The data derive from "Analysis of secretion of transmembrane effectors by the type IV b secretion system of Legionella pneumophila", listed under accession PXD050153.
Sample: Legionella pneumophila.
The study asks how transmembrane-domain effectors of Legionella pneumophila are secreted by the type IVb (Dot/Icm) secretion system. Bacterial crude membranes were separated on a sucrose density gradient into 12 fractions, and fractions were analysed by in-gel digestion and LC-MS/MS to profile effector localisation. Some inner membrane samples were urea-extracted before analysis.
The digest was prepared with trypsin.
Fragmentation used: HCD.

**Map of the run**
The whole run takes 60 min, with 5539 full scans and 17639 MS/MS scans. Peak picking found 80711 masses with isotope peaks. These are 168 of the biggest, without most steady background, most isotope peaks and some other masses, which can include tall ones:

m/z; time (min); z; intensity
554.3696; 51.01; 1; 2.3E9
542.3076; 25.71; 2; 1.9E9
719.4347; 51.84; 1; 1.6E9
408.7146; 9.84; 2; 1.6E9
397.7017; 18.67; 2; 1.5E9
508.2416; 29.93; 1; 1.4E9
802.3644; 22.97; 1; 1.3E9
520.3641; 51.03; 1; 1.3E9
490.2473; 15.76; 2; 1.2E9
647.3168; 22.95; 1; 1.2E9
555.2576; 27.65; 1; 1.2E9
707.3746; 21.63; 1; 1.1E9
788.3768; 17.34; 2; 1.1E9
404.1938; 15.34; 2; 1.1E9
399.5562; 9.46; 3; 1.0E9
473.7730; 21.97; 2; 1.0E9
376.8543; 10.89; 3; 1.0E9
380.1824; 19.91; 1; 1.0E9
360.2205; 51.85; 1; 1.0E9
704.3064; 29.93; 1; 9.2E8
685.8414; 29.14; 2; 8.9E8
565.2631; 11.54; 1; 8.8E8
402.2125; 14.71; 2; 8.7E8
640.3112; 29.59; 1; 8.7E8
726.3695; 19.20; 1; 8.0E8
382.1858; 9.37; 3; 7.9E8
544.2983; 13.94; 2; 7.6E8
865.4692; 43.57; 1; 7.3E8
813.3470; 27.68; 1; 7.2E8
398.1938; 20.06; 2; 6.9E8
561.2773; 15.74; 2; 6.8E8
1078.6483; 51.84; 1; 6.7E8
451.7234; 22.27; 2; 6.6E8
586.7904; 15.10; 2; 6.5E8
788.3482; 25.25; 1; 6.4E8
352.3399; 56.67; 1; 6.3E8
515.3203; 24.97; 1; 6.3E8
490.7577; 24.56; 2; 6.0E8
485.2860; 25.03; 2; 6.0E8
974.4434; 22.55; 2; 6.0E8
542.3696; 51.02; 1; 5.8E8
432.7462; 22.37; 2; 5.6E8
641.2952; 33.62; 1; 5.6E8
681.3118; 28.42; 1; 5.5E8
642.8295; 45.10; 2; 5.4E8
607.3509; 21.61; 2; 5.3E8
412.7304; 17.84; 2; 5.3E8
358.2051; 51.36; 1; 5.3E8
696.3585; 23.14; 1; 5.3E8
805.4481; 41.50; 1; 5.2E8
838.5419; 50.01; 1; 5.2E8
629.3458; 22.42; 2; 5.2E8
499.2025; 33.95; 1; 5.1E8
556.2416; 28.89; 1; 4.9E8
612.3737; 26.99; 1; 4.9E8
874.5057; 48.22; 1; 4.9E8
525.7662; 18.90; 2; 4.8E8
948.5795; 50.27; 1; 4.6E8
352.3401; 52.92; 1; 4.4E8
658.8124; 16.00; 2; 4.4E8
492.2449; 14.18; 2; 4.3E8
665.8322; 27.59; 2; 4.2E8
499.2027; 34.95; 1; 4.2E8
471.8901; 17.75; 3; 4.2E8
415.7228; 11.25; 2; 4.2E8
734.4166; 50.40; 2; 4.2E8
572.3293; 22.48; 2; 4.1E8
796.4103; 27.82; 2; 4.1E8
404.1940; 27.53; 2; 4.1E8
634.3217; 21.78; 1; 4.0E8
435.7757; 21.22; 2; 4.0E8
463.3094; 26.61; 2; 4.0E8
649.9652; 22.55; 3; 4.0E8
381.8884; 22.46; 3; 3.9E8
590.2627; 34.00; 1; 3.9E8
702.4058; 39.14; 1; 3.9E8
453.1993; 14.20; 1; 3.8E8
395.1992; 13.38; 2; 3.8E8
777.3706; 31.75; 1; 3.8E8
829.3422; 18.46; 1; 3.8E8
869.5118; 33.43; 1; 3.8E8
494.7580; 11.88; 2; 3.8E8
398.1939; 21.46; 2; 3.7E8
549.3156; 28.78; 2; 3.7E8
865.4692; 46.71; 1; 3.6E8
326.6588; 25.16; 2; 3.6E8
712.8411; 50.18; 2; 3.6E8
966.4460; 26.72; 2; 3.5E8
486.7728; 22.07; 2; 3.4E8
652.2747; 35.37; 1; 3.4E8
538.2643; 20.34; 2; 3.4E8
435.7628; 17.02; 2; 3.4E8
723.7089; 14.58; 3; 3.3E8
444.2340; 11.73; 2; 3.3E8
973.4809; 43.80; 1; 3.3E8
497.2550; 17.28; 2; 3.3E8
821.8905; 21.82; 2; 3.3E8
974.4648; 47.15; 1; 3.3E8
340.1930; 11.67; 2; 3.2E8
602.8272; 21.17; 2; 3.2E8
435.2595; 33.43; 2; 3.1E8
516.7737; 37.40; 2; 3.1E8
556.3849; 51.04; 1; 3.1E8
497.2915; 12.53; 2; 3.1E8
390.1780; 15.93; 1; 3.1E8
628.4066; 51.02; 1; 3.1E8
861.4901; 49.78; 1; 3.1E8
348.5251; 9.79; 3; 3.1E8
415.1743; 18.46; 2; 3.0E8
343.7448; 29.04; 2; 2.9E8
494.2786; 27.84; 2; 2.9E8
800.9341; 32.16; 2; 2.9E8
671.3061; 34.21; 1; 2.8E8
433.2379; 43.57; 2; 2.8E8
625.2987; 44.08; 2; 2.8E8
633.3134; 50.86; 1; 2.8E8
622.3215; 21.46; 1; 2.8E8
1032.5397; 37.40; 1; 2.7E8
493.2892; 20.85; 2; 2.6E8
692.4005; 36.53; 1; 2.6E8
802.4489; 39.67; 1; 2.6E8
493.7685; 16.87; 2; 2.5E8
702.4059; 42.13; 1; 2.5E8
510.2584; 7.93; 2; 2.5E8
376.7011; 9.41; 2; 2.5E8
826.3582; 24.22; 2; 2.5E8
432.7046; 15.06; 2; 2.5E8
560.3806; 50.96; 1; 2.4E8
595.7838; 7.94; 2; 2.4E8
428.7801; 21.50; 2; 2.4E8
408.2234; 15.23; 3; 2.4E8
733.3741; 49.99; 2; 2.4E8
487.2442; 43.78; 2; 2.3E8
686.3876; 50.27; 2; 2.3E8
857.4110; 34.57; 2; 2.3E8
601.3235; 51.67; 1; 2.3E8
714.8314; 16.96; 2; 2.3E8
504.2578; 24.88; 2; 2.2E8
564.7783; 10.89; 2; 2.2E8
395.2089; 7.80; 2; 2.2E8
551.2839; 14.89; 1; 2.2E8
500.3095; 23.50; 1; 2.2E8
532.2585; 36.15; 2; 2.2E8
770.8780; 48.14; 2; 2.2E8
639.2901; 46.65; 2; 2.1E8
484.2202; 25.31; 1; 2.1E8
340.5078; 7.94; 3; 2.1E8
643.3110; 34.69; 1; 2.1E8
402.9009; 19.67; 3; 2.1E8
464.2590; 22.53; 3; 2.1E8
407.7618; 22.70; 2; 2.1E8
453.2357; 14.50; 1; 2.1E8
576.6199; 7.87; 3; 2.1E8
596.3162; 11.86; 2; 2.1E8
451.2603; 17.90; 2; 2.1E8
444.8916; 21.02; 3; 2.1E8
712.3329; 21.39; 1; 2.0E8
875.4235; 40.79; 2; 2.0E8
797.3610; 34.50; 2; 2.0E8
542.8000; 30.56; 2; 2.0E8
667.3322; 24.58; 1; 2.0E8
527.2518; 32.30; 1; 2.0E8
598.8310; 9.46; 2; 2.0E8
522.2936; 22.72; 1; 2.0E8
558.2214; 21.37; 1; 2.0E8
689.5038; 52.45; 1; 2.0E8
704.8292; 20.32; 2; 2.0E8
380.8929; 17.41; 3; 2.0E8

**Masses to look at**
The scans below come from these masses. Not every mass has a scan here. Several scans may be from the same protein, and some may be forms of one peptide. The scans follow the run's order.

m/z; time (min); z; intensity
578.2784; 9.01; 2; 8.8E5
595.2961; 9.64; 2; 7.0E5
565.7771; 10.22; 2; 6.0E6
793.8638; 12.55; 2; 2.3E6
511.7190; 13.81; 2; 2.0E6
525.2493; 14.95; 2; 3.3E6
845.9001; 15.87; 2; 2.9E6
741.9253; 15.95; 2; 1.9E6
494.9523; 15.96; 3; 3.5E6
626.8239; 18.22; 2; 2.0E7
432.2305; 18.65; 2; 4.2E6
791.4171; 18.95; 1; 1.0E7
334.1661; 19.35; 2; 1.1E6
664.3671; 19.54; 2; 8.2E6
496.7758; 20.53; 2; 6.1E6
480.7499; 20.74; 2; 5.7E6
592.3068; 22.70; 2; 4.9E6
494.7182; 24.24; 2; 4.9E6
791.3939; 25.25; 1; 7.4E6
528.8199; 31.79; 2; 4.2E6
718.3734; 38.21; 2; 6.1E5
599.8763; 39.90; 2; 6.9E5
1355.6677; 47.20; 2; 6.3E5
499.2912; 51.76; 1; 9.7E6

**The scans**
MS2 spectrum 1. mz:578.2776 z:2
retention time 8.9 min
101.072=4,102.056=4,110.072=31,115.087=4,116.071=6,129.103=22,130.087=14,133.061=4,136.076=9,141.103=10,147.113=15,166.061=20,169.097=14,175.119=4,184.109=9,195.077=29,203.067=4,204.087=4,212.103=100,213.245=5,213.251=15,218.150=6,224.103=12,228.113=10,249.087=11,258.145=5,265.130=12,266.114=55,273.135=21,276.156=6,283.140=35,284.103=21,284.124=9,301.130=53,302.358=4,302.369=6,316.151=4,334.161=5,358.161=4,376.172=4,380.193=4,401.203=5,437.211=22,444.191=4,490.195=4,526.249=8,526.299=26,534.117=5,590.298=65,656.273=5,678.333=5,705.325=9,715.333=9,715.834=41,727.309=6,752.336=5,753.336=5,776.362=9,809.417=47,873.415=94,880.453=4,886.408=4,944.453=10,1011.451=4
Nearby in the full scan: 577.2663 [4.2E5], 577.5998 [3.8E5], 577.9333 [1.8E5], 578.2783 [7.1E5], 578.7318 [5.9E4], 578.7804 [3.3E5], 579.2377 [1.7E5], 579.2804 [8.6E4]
Identified fragments:
101.072,Q immonium
129.103,y1-H2O
130.087,y1-NH3
141.103,int. PA-CO
147.113,y1
169.097,int. PA
184.109,a2
195.077,b2-NH3
212.103,b2
218.150,y2
265.130,b3-H2O
266.114,b3-NH3
283.140,b3
284.124,int. PAD
380.193,b4
437.211,y8²⁺
444.191,int. PM(ox)QA
526.299,y5-CH4SO
590.298,y5
656.273,int. PADPM(ox)Q
705.325,y6
776.362,y7
809.417,y8-CH4SO
873.415,y8
880.453,y9-CH4SO
944.453,y9
Likeliest peptide: NPAPADPM(ox)QAK
Certainty: firm
Close rivals: n/a
From: Membrane protein insertase YidC (yidC, Q5ZR81)

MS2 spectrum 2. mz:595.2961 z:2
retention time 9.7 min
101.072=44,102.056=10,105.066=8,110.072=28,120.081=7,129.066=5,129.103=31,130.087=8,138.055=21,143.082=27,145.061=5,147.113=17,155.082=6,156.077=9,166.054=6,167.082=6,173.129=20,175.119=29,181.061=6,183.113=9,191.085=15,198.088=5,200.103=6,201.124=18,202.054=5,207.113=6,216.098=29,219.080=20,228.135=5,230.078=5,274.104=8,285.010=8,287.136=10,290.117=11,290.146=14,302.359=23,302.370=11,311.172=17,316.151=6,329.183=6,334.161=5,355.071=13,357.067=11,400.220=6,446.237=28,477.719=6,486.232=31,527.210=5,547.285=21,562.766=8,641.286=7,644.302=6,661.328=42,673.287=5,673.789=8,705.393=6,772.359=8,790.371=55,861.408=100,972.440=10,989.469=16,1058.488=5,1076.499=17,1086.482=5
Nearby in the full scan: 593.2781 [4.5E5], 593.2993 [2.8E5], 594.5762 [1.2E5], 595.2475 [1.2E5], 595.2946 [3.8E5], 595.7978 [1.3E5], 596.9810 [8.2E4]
Identified fragments:
101.072,Q immonium
102.056,E immonium
173.129,a2
175.119,y1
183.113,b2-H2O
198.088,int. SQ-H2O
200.103,int. QA
201.124,b2
216.098,int. SQ
287.136,int. SQA
290.146,y2
311.172,b3-H2O
329.183,b3
400.220,b4
446.237,y4
486.232,y9-H2O²⁺
547.285,y5
644.302,y6-NH3
661.328,y6
772.359,y7-H2O
790.371,y7
861.408,y8
972.440,y9-NH3
989.469,y9
1058.488,y10-H2O
1076.499,y10
Likeliest peptide: LSQAENTGVDR
Certainty: firm
Close rivals: n/a
From: AMP-binding protein (JBK99_15375, A0AAN5Q2X7)

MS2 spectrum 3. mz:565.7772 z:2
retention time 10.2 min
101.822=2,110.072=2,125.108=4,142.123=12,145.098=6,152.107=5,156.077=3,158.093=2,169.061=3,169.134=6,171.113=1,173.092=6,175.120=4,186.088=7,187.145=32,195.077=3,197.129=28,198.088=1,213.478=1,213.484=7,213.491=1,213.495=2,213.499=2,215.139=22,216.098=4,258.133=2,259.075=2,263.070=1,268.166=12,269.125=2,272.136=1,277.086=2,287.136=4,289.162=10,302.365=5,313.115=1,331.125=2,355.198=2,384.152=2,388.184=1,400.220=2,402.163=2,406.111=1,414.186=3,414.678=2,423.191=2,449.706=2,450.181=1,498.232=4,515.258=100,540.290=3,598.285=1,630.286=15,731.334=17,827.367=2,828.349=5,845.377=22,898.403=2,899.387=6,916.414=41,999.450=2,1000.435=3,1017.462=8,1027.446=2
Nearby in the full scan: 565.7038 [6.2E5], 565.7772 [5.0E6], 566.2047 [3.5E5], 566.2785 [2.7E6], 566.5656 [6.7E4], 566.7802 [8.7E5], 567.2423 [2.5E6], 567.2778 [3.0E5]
Identified fragments:
145.098,int. TA-CO
158.093,y1-NH3
173.092,int. TA
175.120,y1
186.088,int. AN
187.145,a2
197.129,b2-H2O
198.088,int. NT-H2O
215.139,b2
216.098,int. NT
268.166,b3-H2O
269.125,int. TAN-H2O
272.136,y2-NH3
287.136,int. TAN
289.162,y2
313.115,int. NTD-H2O
331.125,int. NTD
388.184,int. TANT
400.220,b4
402.163,int. ANTD
414.186,y7-H2O²⁺
414.678,y7-NH3²⁺
423.191,y7²⁺
449.706,y8-H2O²⁺
498.232,y4-NH3
515.258,y4
598.285,b6-H2O
630.286,y5
731.334,y6
827.367,y7-H2O
828.349,y7-NH3
845.377,y7
898.403,y8-H2O
899.387,y8-NH3
916.414,y8
999.450,y9-H2O
1000.435,y9-NH3
1017.462,y9
Likeliest peptide: LTANTDPENR
Certainty: firm
Close rivals: n/a
From: Effector protein MavE (mavE, Q5ZT21)

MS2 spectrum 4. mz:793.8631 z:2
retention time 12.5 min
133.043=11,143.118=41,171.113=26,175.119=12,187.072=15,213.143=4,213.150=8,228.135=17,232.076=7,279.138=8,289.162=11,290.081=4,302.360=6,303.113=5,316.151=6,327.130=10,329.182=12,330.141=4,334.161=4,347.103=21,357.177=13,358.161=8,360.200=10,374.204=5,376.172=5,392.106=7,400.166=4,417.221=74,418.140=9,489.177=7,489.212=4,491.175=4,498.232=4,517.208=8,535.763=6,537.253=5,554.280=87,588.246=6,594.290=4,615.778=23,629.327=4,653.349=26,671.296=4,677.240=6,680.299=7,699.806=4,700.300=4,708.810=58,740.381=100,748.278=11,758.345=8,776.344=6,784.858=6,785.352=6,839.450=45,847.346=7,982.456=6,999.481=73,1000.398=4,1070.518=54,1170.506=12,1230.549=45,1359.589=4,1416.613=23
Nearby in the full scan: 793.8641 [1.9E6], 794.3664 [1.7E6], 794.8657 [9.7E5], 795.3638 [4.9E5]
Identified fragments: none made
Likeliest peptide: not identified

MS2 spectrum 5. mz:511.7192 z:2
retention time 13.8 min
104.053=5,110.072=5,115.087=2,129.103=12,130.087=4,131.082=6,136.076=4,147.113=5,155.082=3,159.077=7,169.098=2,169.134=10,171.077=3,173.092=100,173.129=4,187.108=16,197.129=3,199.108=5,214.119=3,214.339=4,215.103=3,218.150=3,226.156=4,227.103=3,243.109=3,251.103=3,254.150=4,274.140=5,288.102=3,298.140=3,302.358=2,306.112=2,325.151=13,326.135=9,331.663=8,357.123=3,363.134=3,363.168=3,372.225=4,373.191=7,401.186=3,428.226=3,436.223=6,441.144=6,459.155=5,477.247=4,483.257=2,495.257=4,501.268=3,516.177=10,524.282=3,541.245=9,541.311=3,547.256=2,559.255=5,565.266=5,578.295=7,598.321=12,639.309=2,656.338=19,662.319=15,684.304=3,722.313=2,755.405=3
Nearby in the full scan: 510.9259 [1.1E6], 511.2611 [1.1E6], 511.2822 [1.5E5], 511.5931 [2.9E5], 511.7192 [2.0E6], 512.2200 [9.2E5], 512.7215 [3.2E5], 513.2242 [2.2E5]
Identified fragments: none made
Likeliest peptide: none found

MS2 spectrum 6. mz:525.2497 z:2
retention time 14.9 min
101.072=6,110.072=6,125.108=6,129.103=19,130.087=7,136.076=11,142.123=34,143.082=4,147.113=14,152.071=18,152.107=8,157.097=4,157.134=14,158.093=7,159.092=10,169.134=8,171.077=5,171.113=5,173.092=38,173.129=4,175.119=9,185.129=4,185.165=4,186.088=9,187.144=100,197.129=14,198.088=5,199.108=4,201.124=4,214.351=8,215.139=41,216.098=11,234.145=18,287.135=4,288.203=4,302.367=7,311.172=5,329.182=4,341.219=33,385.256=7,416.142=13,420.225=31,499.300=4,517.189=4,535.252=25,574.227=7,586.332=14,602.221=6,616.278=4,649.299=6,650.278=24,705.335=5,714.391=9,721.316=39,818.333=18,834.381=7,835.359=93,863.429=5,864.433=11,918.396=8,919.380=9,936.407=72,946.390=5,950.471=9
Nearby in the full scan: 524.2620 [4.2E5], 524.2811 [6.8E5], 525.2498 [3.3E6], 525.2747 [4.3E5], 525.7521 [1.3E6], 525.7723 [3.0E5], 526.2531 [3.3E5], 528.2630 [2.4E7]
Identified fragments:
129.103,y1-H2O
130.087,y1-NH3
147.113,y1
158.093,int. NA-CO
159.092,W immonium
186.088,int. NA
187.144,a2
197.129,b2-H2O
198.088,int. TN-H2O
215.139,b2
216.098,int. TN
234.145,y2
287.135,int. TNA
311.172,b3-H2O
329.182,b3
416.142,int. NADD
420.225,y3
535.252,y4
650.278,y5
721.316,y6
818.333,y7-NH3
835.359,y7
918.396,y8-H2O
919.380,y8-NH3
936.407,y8
Likeliest peptide: ITNADDWSK
Certainty: firm
Close rivals: n/a
From: Effector protein MavE (mavE, Q5ZT21)

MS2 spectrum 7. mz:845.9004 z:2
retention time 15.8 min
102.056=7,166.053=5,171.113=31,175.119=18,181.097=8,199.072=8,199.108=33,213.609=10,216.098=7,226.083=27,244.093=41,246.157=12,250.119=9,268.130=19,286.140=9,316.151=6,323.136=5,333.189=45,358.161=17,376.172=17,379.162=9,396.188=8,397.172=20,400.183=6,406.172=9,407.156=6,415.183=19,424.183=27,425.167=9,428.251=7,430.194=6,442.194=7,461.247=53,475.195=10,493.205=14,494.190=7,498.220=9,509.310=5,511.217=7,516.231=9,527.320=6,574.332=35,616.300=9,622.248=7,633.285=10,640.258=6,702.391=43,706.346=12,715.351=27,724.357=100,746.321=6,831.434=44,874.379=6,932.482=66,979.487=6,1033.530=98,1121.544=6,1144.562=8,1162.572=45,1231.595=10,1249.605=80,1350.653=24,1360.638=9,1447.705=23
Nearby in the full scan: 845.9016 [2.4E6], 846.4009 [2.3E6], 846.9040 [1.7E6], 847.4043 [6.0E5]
Identified fragments:
102.056,a1
171.113,int. PT-CO
175.119,y1
181.097,int. PT-H2O
199.108,int. PT
216.098,a2
226.083,b2-H2O
244.093,b2
246.157,y2
268.130,int. PTS-H2O
286.140,int. PTS
323.136,b3-H2O
333.189,y3
400.183,int. NPTS
415.183,int. PTSE
424.183,b4-H2O
425.167,b4-NH3
442.194,b4
461.247,y4
511.217,b5-H2O
516.231,int. PTSET
574.332,y5
616.300,y11-H2O²⁺
640.258,b6-H2O
702.391,y6
715.351,y13-H2O²⁺
724.357,y13²⁺
831.434,y7
932.482,y8
1033.530,y9
1144.562,y10-H2O
1162.572,y10
1231.595,y11-H2O
1249.605,y11
1350.653,y12
1447.705,y13
Likeliest peptide: ENPTSETTEQIQSAR
Certainty: firm
Close rivals: n/a
From: Effector protein MavE (mavE, Q5ZT21)

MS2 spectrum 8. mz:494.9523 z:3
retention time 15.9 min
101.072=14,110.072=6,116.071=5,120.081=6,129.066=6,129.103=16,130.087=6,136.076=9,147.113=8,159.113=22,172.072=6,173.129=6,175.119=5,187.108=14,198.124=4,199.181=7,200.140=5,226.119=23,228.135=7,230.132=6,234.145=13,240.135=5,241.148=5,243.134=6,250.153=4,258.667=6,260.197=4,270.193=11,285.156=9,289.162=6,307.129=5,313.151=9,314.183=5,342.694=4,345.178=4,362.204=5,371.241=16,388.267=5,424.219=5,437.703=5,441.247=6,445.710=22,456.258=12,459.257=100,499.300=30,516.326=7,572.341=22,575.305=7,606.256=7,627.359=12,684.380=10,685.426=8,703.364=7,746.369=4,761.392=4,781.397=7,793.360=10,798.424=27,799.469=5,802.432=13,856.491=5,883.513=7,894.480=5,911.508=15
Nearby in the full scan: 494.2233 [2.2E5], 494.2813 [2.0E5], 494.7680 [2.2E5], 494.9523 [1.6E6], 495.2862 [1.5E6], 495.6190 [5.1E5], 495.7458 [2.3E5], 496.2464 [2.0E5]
Identified fragments:
101.072,Q immonium
129.103,y1-H2O
130.087,y1-NH3
147.113,y1
172.072,int. GN
198.124,int. PQ-CO
200.140,int. NL-CO
226.119,int. PQ
228.135,int. NL
230.132,y4²⁺
234.145,y2
241.148,b4-H2O²⁺
250.153,b4²⁺
270.193,b2
285.156,int. GNL
313.151,int. PQS
314.183,b5²⁺
342.694,b6²⁺
345.178,y3-NH3
362.204,y3
371.241,b3
441.247,y4-H2O
456.258,b8²⁺
459.257,y4
499.300,b4
572.341,y5
627.359,b5
684.380,b6
685.426,y6
781.397,b7-NH3
798.424,b7
799.469,y7
856.491,y8
883.513,a8
894.480,b8-NH3
911.508,b8
Likeliest peptide: RITQQGNLLPQSK
Certainty: firm
Close rivals: n/a
From: Outer membrane protein assembly factor BamE (JBK99_08420, A0AAN5Q450)

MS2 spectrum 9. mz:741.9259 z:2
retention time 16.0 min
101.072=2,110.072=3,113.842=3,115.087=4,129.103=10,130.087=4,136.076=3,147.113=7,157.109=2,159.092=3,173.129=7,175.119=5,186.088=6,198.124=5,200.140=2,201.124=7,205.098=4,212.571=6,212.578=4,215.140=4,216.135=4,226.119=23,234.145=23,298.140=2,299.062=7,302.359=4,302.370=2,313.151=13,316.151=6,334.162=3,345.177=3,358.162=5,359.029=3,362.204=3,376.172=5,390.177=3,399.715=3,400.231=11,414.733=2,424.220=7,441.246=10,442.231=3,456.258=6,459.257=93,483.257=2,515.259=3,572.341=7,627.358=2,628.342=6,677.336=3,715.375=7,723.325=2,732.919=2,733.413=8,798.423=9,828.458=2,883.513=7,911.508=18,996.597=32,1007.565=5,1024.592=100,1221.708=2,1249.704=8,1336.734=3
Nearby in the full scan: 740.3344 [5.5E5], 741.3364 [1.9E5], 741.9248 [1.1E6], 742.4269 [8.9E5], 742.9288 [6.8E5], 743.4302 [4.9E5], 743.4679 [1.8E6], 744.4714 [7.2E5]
Same neutral mass as scan 8, in a different charge state and at about the same time. The peaks in common include that scan's b7, b8, b8²⁺, y1, y2, y3, y4 and y5.
Identified fragments:
101.072,Q immonium
129.103,y1-H2O
130.087,y1-NH3
147.113,y1
186.088,int. QG
198.124,int. PQ-CO
215.140,int. IT
216.135,y2-H2O
226.119,int. PQ
234.145,y2
313.151,int. PQS
345.177,y3-NH3
362.204,y3
399.715,b7²⁺
441.246,y4-H2O
442.231,y4-NH3
456.258,b8²⁺
459.257,y4
572.341,y5
627.358,b5
732.919,precursor-H2O²⁺
733.413,precursor-NH3²⁺
798.423,b7
883.513,a8
911.508,b8
996.597,a9
1007.565,b9-NH3
1024.592,b9
1221.708,a11
1249.704,b11
1336.734,b12
Likeliest peptide: RITQQGNLLPQSK
Certainty: firm
Close rivals: n/a
From: Outer membrane protein assembly factor BamE (JBK99_08420, A0AAN5Q450)

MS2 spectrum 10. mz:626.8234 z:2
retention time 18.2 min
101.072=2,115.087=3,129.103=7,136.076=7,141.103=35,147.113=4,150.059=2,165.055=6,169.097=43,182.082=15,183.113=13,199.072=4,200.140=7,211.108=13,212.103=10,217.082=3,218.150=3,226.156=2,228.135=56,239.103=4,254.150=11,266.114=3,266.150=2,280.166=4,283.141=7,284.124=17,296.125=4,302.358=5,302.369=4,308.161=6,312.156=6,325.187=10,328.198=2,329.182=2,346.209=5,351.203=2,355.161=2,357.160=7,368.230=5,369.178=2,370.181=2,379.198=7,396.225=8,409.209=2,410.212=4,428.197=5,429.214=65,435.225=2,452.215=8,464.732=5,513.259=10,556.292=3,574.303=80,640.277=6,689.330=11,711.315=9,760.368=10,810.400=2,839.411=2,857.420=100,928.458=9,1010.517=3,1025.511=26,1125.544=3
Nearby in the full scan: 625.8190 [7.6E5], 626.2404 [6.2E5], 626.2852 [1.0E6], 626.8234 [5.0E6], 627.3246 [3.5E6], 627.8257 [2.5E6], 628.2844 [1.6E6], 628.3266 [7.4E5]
Identified fragments:
101.072,Q immonium
129.103,y1-H2O
141.103,int. PA-CO
147.113,y1
169.097,int. PA
200.140,a2
211.108,b2-NH3
212.103,int. NP
218.150,y2
228.135,b2
266.150,int. PAP
283.141,int. NPA
284.124,int. PAD
308.161,b3-NH3
325.187,b3
328.198,y3-H2O
329.182,y3-NH3
346.209,y3
355.161,int. APAD
357.160,int. PMQ
368.230,a4
379.198,b4-NH3
396.225,b4
428.197,int. PMQA
429.214,y8²⁺
452.215,int. PAPAD
464.732,y9²⁺
513.259,y10²⁺
574.303,y5
640.277,int. PADPMQ
689.330,y6
760.368,y7
839.411,y8-H2O
857.420,y8
928.458,y9
1025.511,y10
Likeliest peptide: LNPAPADPMQAK
Certainty: firm
Close rivals: n/a
From: Membrane protein insertase YidC (yidC, Q5ZR81)

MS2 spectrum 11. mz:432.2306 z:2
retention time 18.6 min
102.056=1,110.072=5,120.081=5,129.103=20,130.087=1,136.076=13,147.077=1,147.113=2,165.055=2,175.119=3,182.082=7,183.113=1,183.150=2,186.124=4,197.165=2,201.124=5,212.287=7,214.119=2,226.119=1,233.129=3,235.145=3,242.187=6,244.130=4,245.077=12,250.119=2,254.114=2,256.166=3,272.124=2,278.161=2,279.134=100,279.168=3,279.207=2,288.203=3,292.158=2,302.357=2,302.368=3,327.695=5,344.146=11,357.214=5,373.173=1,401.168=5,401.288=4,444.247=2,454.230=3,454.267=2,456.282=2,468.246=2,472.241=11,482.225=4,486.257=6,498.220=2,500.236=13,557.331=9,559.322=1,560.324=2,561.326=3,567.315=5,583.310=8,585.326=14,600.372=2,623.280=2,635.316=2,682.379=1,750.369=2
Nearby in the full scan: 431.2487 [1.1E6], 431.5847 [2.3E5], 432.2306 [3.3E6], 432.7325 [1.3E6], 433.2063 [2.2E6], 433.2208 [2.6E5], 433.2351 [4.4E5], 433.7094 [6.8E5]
Identified fragments:
102.056,E immonium
136.076,Y immonium
182.082,y1
242.187,b2
244.130,int. KD
245.077,int. DE
279.134,y2
344.146,int. DEV
357.214,b3
373.173,int. KDE
468.246,b4-H2O
472.241,int. KDEV
486.257,b4
557.331,a5
567.315,b5-H2O
585.326,b5
682.379,b6
750.369,y6
Likeliest peptide: LKDEVPY
Certainty: firm
Close rivals: n/a
From: Effector protein MavE (mavE, Q5ZT21)

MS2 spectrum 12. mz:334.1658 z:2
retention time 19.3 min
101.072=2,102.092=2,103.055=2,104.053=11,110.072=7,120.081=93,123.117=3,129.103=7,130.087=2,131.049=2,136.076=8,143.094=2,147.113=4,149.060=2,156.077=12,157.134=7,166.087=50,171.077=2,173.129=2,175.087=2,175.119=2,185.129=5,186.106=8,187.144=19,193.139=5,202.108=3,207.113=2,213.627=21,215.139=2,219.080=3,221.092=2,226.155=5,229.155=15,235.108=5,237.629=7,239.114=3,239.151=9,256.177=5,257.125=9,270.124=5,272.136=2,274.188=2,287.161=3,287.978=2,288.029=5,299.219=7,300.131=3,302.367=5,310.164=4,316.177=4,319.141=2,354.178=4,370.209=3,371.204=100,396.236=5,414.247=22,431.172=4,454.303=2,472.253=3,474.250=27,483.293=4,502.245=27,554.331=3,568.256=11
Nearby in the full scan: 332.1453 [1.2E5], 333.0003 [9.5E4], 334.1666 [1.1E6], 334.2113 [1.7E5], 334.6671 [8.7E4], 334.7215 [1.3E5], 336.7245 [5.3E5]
Identified fragments: none made
Likeliest peptide: no peptide assigned

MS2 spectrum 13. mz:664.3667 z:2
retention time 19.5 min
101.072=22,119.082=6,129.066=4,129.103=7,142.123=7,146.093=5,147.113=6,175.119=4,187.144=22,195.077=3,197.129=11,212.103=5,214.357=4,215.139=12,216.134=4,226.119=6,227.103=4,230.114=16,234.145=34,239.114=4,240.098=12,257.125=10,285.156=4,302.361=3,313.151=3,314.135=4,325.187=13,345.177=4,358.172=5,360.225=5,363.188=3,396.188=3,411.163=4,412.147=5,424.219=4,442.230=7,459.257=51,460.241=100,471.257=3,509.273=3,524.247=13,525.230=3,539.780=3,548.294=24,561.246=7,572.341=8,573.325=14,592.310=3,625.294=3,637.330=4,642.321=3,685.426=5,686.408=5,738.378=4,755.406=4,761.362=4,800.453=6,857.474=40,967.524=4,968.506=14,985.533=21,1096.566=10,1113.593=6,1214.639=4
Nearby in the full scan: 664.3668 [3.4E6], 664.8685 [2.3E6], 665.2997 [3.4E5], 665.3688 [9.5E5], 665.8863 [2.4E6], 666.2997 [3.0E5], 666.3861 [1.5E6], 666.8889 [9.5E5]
Identified fragments:
101.072,Q immonium
129.103,y1-H2O
147.113,y1
187.144,a2
197.129,b2-H2O
212.103,int. TQ-H2O
215.139,b2
216.134,y2-H2O
227.103,int. PQ(deam)
230.114,int. TQ
234.145,y2
257.125,int. QQ
285.156,int. GNL
314.135,int. PQ(deam)S
325.187,b3-H2O
345.177,y3-H2O
358.172,int. TQQ
363.188,y3
442.230,y4-H2O
460.241,y4
471.257,b4
548.294,y10-H2O²⁺
573.325,y5
625.294,b6-NH3
642.321,b6
686.408,y6
738.378,b7-NH3
755.406,b7
800.453,y7
857.474,y8
967.524,y9-H2O
968.506,y9-NH3
985.533,y9
1096.566,y10-NH3
1113.593,y10
1214.639,y11
Likeliest peptide: ITQQGNLLPQ(deam)SK
Certainty: firm
Close rivals: n/a
From: Outer membrane protein assembly factor BamE (JBK99_08420, A0AAN5Q450)

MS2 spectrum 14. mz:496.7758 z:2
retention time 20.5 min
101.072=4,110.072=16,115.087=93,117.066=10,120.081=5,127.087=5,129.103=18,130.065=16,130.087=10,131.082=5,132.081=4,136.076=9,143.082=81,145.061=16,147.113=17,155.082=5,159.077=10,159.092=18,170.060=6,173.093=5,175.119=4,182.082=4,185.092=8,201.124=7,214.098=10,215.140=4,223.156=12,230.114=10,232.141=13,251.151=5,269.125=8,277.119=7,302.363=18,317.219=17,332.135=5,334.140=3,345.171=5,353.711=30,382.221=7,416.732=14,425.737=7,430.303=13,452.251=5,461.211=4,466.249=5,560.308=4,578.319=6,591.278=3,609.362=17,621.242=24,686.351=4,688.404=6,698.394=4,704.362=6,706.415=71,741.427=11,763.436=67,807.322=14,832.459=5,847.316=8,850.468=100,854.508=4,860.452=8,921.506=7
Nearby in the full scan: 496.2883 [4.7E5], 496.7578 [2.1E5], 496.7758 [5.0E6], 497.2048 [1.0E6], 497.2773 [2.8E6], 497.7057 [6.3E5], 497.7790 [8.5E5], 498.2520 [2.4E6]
Identified fragments: none made
Likeliest peptide: no peptide assigned

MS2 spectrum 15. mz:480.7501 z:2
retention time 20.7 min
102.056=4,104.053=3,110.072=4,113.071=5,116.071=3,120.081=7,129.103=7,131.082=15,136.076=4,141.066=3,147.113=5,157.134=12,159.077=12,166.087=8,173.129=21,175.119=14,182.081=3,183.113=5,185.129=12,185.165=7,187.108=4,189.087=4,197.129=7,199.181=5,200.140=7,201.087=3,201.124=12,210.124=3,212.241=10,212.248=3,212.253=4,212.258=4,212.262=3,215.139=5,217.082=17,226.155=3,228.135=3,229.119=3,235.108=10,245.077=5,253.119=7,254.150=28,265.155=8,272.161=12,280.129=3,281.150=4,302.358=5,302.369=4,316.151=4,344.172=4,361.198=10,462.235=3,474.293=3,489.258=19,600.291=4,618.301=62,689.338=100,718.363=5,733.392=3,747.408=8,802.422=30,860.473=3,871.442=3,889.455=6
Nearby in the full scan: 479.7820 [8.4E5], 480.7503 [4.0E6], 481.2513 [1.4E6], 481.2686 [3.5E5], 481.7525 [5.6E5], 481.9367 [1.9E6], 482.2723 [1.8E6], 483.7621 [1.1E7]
Identified fragments:
102.056,E immonium
131.082,a2
141.066,b2-H2O
157.134,int. LA-CO
159.077,b2
173.129,int. SL-CO
175.119,y1
183.113,int. SL-H2O
185.129,int. LA
201.087,int. AE
201.124,int. SL
254.150,b3-H2O
272.161,b3
344.172,y2-NH3
361.198,y2
489.258,y3
600.291,y4-H2O
618.301,y4
689.338,y5
802.422,y6
871.442,y7-H2O
889.455,y7
Likeliest peptide: ASLAEQWR
Certainty: firm
Close rivals: n/a
From: UPF0761 membrane protein lpg0643 (lpg0643, Q5ZXT8)

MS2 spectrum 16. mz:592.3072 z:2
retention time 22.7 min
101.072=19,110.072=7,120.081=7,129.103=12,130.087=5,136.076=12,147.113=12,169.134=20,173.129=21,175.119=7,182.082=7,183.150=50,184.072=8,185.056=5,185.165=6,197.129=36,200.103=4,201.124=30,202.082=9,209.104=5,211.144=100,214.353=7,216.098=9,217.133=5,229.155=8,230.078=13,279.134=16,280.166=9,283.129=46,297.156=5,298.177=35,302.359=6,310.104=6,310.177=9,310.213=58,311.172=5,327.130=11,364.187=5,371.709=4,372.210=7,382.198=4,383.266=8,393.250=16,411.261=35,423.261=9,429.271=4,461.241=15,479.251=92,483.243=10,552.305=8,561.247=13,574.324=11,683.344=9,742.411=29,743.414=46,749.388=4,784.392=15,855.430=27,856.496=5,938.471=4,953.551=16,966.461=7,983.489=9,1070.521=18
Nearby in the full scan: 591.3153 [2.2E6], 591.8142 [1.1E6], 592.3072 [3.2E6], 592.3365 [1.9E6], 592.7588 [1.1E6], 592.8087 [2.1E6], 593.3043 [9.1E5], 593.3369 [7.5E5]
Identified fragments:
101.072,Q immonium
129.103,y1-H2O
130.087,y1-NH3
136.076,Y immonium
147.113,y1
173.129,a2
201.124,b2
310.177,y2
311.172,b3-H2O
423.261,y3
483.243,y8-H2O²⁺
552.305,y4
683.344,y5
784.392,y6
855.430,y7
966.461,y8-NH3
983.489,y8
1070.521,y9
Likeliest peptide: ISQATMELYK
Certainty: firm
Close rivals: n/a
From: Membrane protein insertase YidC (yidC, Q5ZR81)

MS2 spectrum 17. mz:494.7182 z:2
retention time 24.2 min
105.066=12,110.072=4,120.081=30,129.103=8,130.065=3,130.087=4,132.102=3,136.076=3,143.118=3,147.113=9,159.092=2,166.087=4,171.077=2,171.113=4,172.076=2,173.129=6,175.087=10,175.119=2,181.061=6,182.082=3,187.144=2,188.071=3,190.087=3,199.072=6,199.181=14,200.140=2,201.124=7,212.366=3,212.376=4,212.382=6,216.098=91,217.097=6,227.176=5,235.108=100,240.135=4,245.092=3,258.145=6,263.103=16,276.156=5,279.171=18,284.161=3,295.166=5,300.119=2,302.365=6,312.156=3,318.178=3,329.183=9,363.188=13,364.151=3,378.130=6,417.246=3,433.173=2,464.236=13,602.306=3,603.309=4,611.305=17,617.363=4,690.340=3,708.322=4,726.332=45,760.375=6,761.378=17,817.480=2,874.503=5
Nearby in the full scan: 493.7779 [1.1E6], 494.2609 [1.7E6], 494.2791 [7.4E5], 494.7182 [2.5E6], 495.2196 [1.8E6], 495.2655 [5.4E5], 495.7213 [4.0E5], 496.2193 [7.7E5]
Identified fragments: none made
Likeliest peptide: none found

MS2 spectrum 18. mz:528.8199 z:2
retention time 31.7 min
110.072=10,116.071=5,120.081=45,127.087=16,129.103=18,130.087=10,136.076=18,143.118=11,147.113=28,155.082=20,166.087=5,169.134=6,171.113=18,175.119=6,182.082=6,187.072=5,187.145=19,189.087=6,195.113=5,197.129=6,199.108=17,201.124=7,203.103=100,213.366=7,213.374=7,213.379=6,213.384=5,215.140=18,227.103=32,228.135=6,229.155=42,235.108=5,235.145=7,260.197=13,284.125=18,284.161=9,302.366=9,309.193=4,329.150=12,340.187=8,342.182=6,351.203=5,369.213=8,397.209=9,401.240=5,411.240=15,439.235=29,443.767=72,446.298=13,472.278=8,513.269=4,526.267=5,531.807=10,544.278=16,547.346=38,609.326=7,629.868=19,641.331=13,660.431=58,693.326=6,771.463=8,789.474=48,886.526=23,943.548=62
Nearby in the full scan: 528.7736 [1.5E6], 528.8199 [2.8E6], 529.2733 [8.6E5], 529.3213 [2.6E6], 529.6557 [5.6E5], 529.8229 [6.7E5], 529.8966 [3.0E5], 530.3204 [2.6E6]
Identified fragments:
129.103,y1-H2O
130.087,y1-NH3
143.118,a2
147.113,y1
171.113,b2
260.197,y2
284.125,int. GPE
340.187,int. PEI
369.213,a4
397.209,b4
401.240,int. ITSV
443.767,y8²⁺
446.298,y4
472.278,y9²⁺
547.346,y5
660.431,y6
771.463,y7-H2O
789.474,y7
886.526,y8
943.548,y9
Likeliest peptide: IGPEITSVLK
Certainty: firm
Close rivals: n/a
From: Membrane protein insertase YidC (yidC, Q5ZR81)

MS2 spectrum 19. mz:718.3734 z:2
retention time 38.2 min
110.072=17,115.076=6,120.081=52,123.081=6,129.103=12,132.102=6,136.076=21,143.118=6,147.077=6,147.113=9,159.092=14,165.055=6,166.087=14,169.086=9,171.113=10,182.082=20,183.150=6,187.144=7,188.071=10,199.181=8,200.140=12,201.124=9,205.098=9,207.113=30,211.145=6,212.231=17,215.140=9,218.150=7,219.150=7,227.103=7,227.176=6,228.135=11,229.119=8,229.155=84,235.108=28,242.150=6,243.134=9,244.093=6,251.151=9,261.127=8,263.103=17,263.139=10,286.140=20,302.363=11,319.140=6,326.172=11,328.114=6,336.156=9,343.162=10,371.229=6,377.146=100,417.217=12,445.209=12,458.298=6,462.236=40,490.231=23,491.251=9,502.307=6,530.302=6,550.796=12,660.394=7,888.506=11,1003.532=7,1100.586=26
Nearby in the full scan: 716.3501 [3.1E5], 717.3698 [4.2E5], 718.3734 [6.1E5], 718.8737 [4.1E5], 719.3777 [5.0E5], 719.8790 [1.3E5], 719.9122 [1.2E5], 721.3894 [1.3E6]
Identified fragments:
120.081,F immonium
129.103,y1-H2O
147.113,y1
200.140,y2-H2O
201.124,y2-NH3
207.113,a2
218.150,y2
235.108,b2
328.114,int. PDD
336.156,b3
550.796,y10²⁺
660.394,y6
888.506,y8
1003.532,y9
1100.586,y10
Likeliest peptide: SFTPDDLSLIEAK
Certainty: firm
Close rivals: n/a
From: Threonine--tRNA ligase (thrS, Q5ZS05)

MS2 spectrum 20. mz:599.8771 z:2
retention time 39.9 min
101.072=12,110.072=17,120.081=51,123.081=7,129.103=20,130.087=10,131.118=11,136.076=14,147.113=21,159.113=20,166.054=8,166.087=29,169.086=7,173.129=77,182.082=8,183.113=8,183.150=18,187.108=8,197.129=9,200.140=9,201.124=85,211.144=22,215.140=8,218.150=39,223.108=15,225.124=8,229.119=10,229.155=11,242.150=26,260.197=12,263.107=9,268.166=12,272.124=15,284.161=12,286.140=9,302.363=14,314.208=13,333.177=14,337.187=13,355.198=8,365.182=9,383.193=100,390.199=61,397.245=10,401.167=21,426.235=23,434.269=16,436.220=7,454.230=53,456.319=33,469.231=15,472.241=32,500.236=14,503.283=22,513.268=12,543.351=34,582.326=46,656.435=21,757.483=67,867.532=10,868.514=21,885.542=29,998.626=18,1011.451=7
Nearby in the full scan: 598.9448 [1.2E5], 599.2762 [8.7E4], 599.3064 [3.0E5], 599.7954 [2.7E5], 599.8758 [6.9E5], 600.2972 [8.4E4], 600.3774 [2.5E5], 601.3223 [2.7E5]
Identified fragments:
101.072,Q immonium
129.103,y1-H2O
130.087,y1-NH3
147.113,y1
173.129,a2
183.113,b2-H2O
201.124,b2
260.197,y2
284.161,int. SPV
314.208,b3
397.245,int. ISPV
434.269,y8-H2O²⁺
456.319,y4
543.351,y5
656.435,y6
757.483,y7
867.532,y8-H2O
868.514,y8-NH3
885.542,y8
998.626,y9
Likeliest peptide: SLLQTISPVLK
Certainty: firm
Close rivals: n/a
From: Inositol-1-monophosphatase (C3928_08785, A0A2S6EYC7)

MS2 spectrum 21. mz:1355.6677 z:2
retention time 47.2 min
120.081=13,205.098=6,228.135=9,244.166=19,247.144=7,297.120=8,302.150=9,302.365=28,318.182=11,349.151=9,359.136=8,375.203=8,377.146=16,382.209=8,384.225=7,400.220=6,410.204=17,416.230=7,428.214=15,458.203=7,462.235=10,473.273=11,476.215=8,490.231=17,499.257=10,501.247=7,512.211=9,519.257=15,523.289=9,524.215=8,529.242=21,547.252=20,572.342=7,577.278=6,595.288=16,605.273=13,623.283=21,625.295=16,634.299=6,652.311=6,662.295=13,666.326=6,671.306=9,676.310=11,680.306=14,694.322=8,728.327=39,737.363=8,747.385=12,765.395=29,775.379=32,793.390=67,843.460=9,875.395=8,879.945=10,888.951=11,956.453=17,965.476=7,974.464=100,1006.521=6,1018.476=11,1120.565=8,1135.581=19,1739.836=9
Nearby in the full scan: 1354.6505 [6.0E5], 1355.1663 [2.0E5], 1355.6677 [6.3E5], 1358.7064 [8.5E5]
Identified fragments:
120.081,F immonium
228.135,int. GGL
244.166,y2
297.120,b4-H2O
375.203,int. FLN
384.225,y4-H2O
400.220,a5
410.204,b5-H2O
428.214,b5
473.273,y5
490.231,int. DFLN
523.289,b6-H2O
572.342,y6
843.460,y9
1006.521,y10
1120.565,y11
Likeliest peptide: EAGGLISDVQGGEDFLNYGDVVAGTPK picked at isotope +2
Certainty: good
Close rivals: n/a
From: Inositol-1-monophosphatase (C3928_08785, A0A2S6EYC7)

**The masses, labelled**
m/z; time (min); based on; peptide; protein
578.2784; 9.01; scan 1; NPAPADPM(ox)QAK; yidC
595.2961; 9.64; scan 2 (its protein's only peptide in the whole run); LSQAENTGVDR; AMP-binding protein (A0AAN5Q2X7) (rests on one peptide)
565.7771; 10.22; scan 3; LTANTDPENR; mavE
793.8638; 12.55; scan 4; no label; -
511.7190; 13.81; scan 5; no label; -
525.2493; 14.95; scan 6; ITNADDWSK; mavE
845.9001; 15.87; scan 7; ENPTSETTEQIQSAR; mavE
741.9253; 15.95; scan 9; RITQQGNLLPQSK; Outer membrane protein assembly factor BamE (A0AAN5Q450)
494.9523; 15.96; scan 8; RITQQGNLLPQSK; Outer membrane protein assembly factor BamE (A0AAN5Q450)
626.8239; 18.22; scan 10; LNPAPADPMQAK; yidC
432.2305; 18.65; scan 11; LKDEVPY; mavE
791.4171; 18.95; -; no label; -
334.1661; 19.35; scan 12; no label; -
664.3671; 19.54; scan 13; ITQQGNLLPQ(deam)SK; Outer membrane protein assembly factor BamE (A0AAN5Q450)
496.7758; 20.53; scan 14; no label; -
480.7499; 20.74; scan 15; ASLAEQWR; lpg0643
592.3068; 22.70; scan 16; ISQATMELYK; yidC
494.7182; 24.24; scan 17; no label; -
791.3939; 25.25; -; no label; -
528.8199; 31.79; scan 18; IGPEITSVLK; yidC
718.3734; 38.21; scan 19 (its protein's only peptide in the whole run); SFTPDDLSLIEAK; thrS (rests on one peptide)
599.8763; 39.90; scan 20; SLLQTISPVLK; Inositol-1-monophosphatase (A0A2S6EYC7)
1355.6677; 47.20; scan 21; EAGGLISDVQGGEDFLNYGDVVAGTPK picked at isotope +2; Inositol-1-monophosphatase (A0A2S6EYC7)
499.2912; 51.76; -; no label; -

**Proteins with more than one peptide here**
- Scans 1, 10, 16 and 18: 4 peptides of Membrane protein insertase YidC (yidC, Q5ZR81). These scans cover residues 317-326, 412-421 and 489-500 of its 556 residues.
- Scans 3, 6, 7 and 11: 4 peptides of Effector protein MavE (mavE, Q5ZT21). These scans cover residues 86-94, 116-130, 141-150 and 169-175 of its 208 residues.
- Scans 8, 9 and 13: 2 peptides of Outer membrane protein assembly factor BamE (JBK99_08420, A0AAN5Q450). These scans cover residues 37-49 of its 114 residues.
- Scans 20 and 21: 2 peptides of Inositol-1-monophosphatase (C3928_08785, A0A2S6EYC7). These scans cover residues 221-247 and 251-261 of its 261 residues.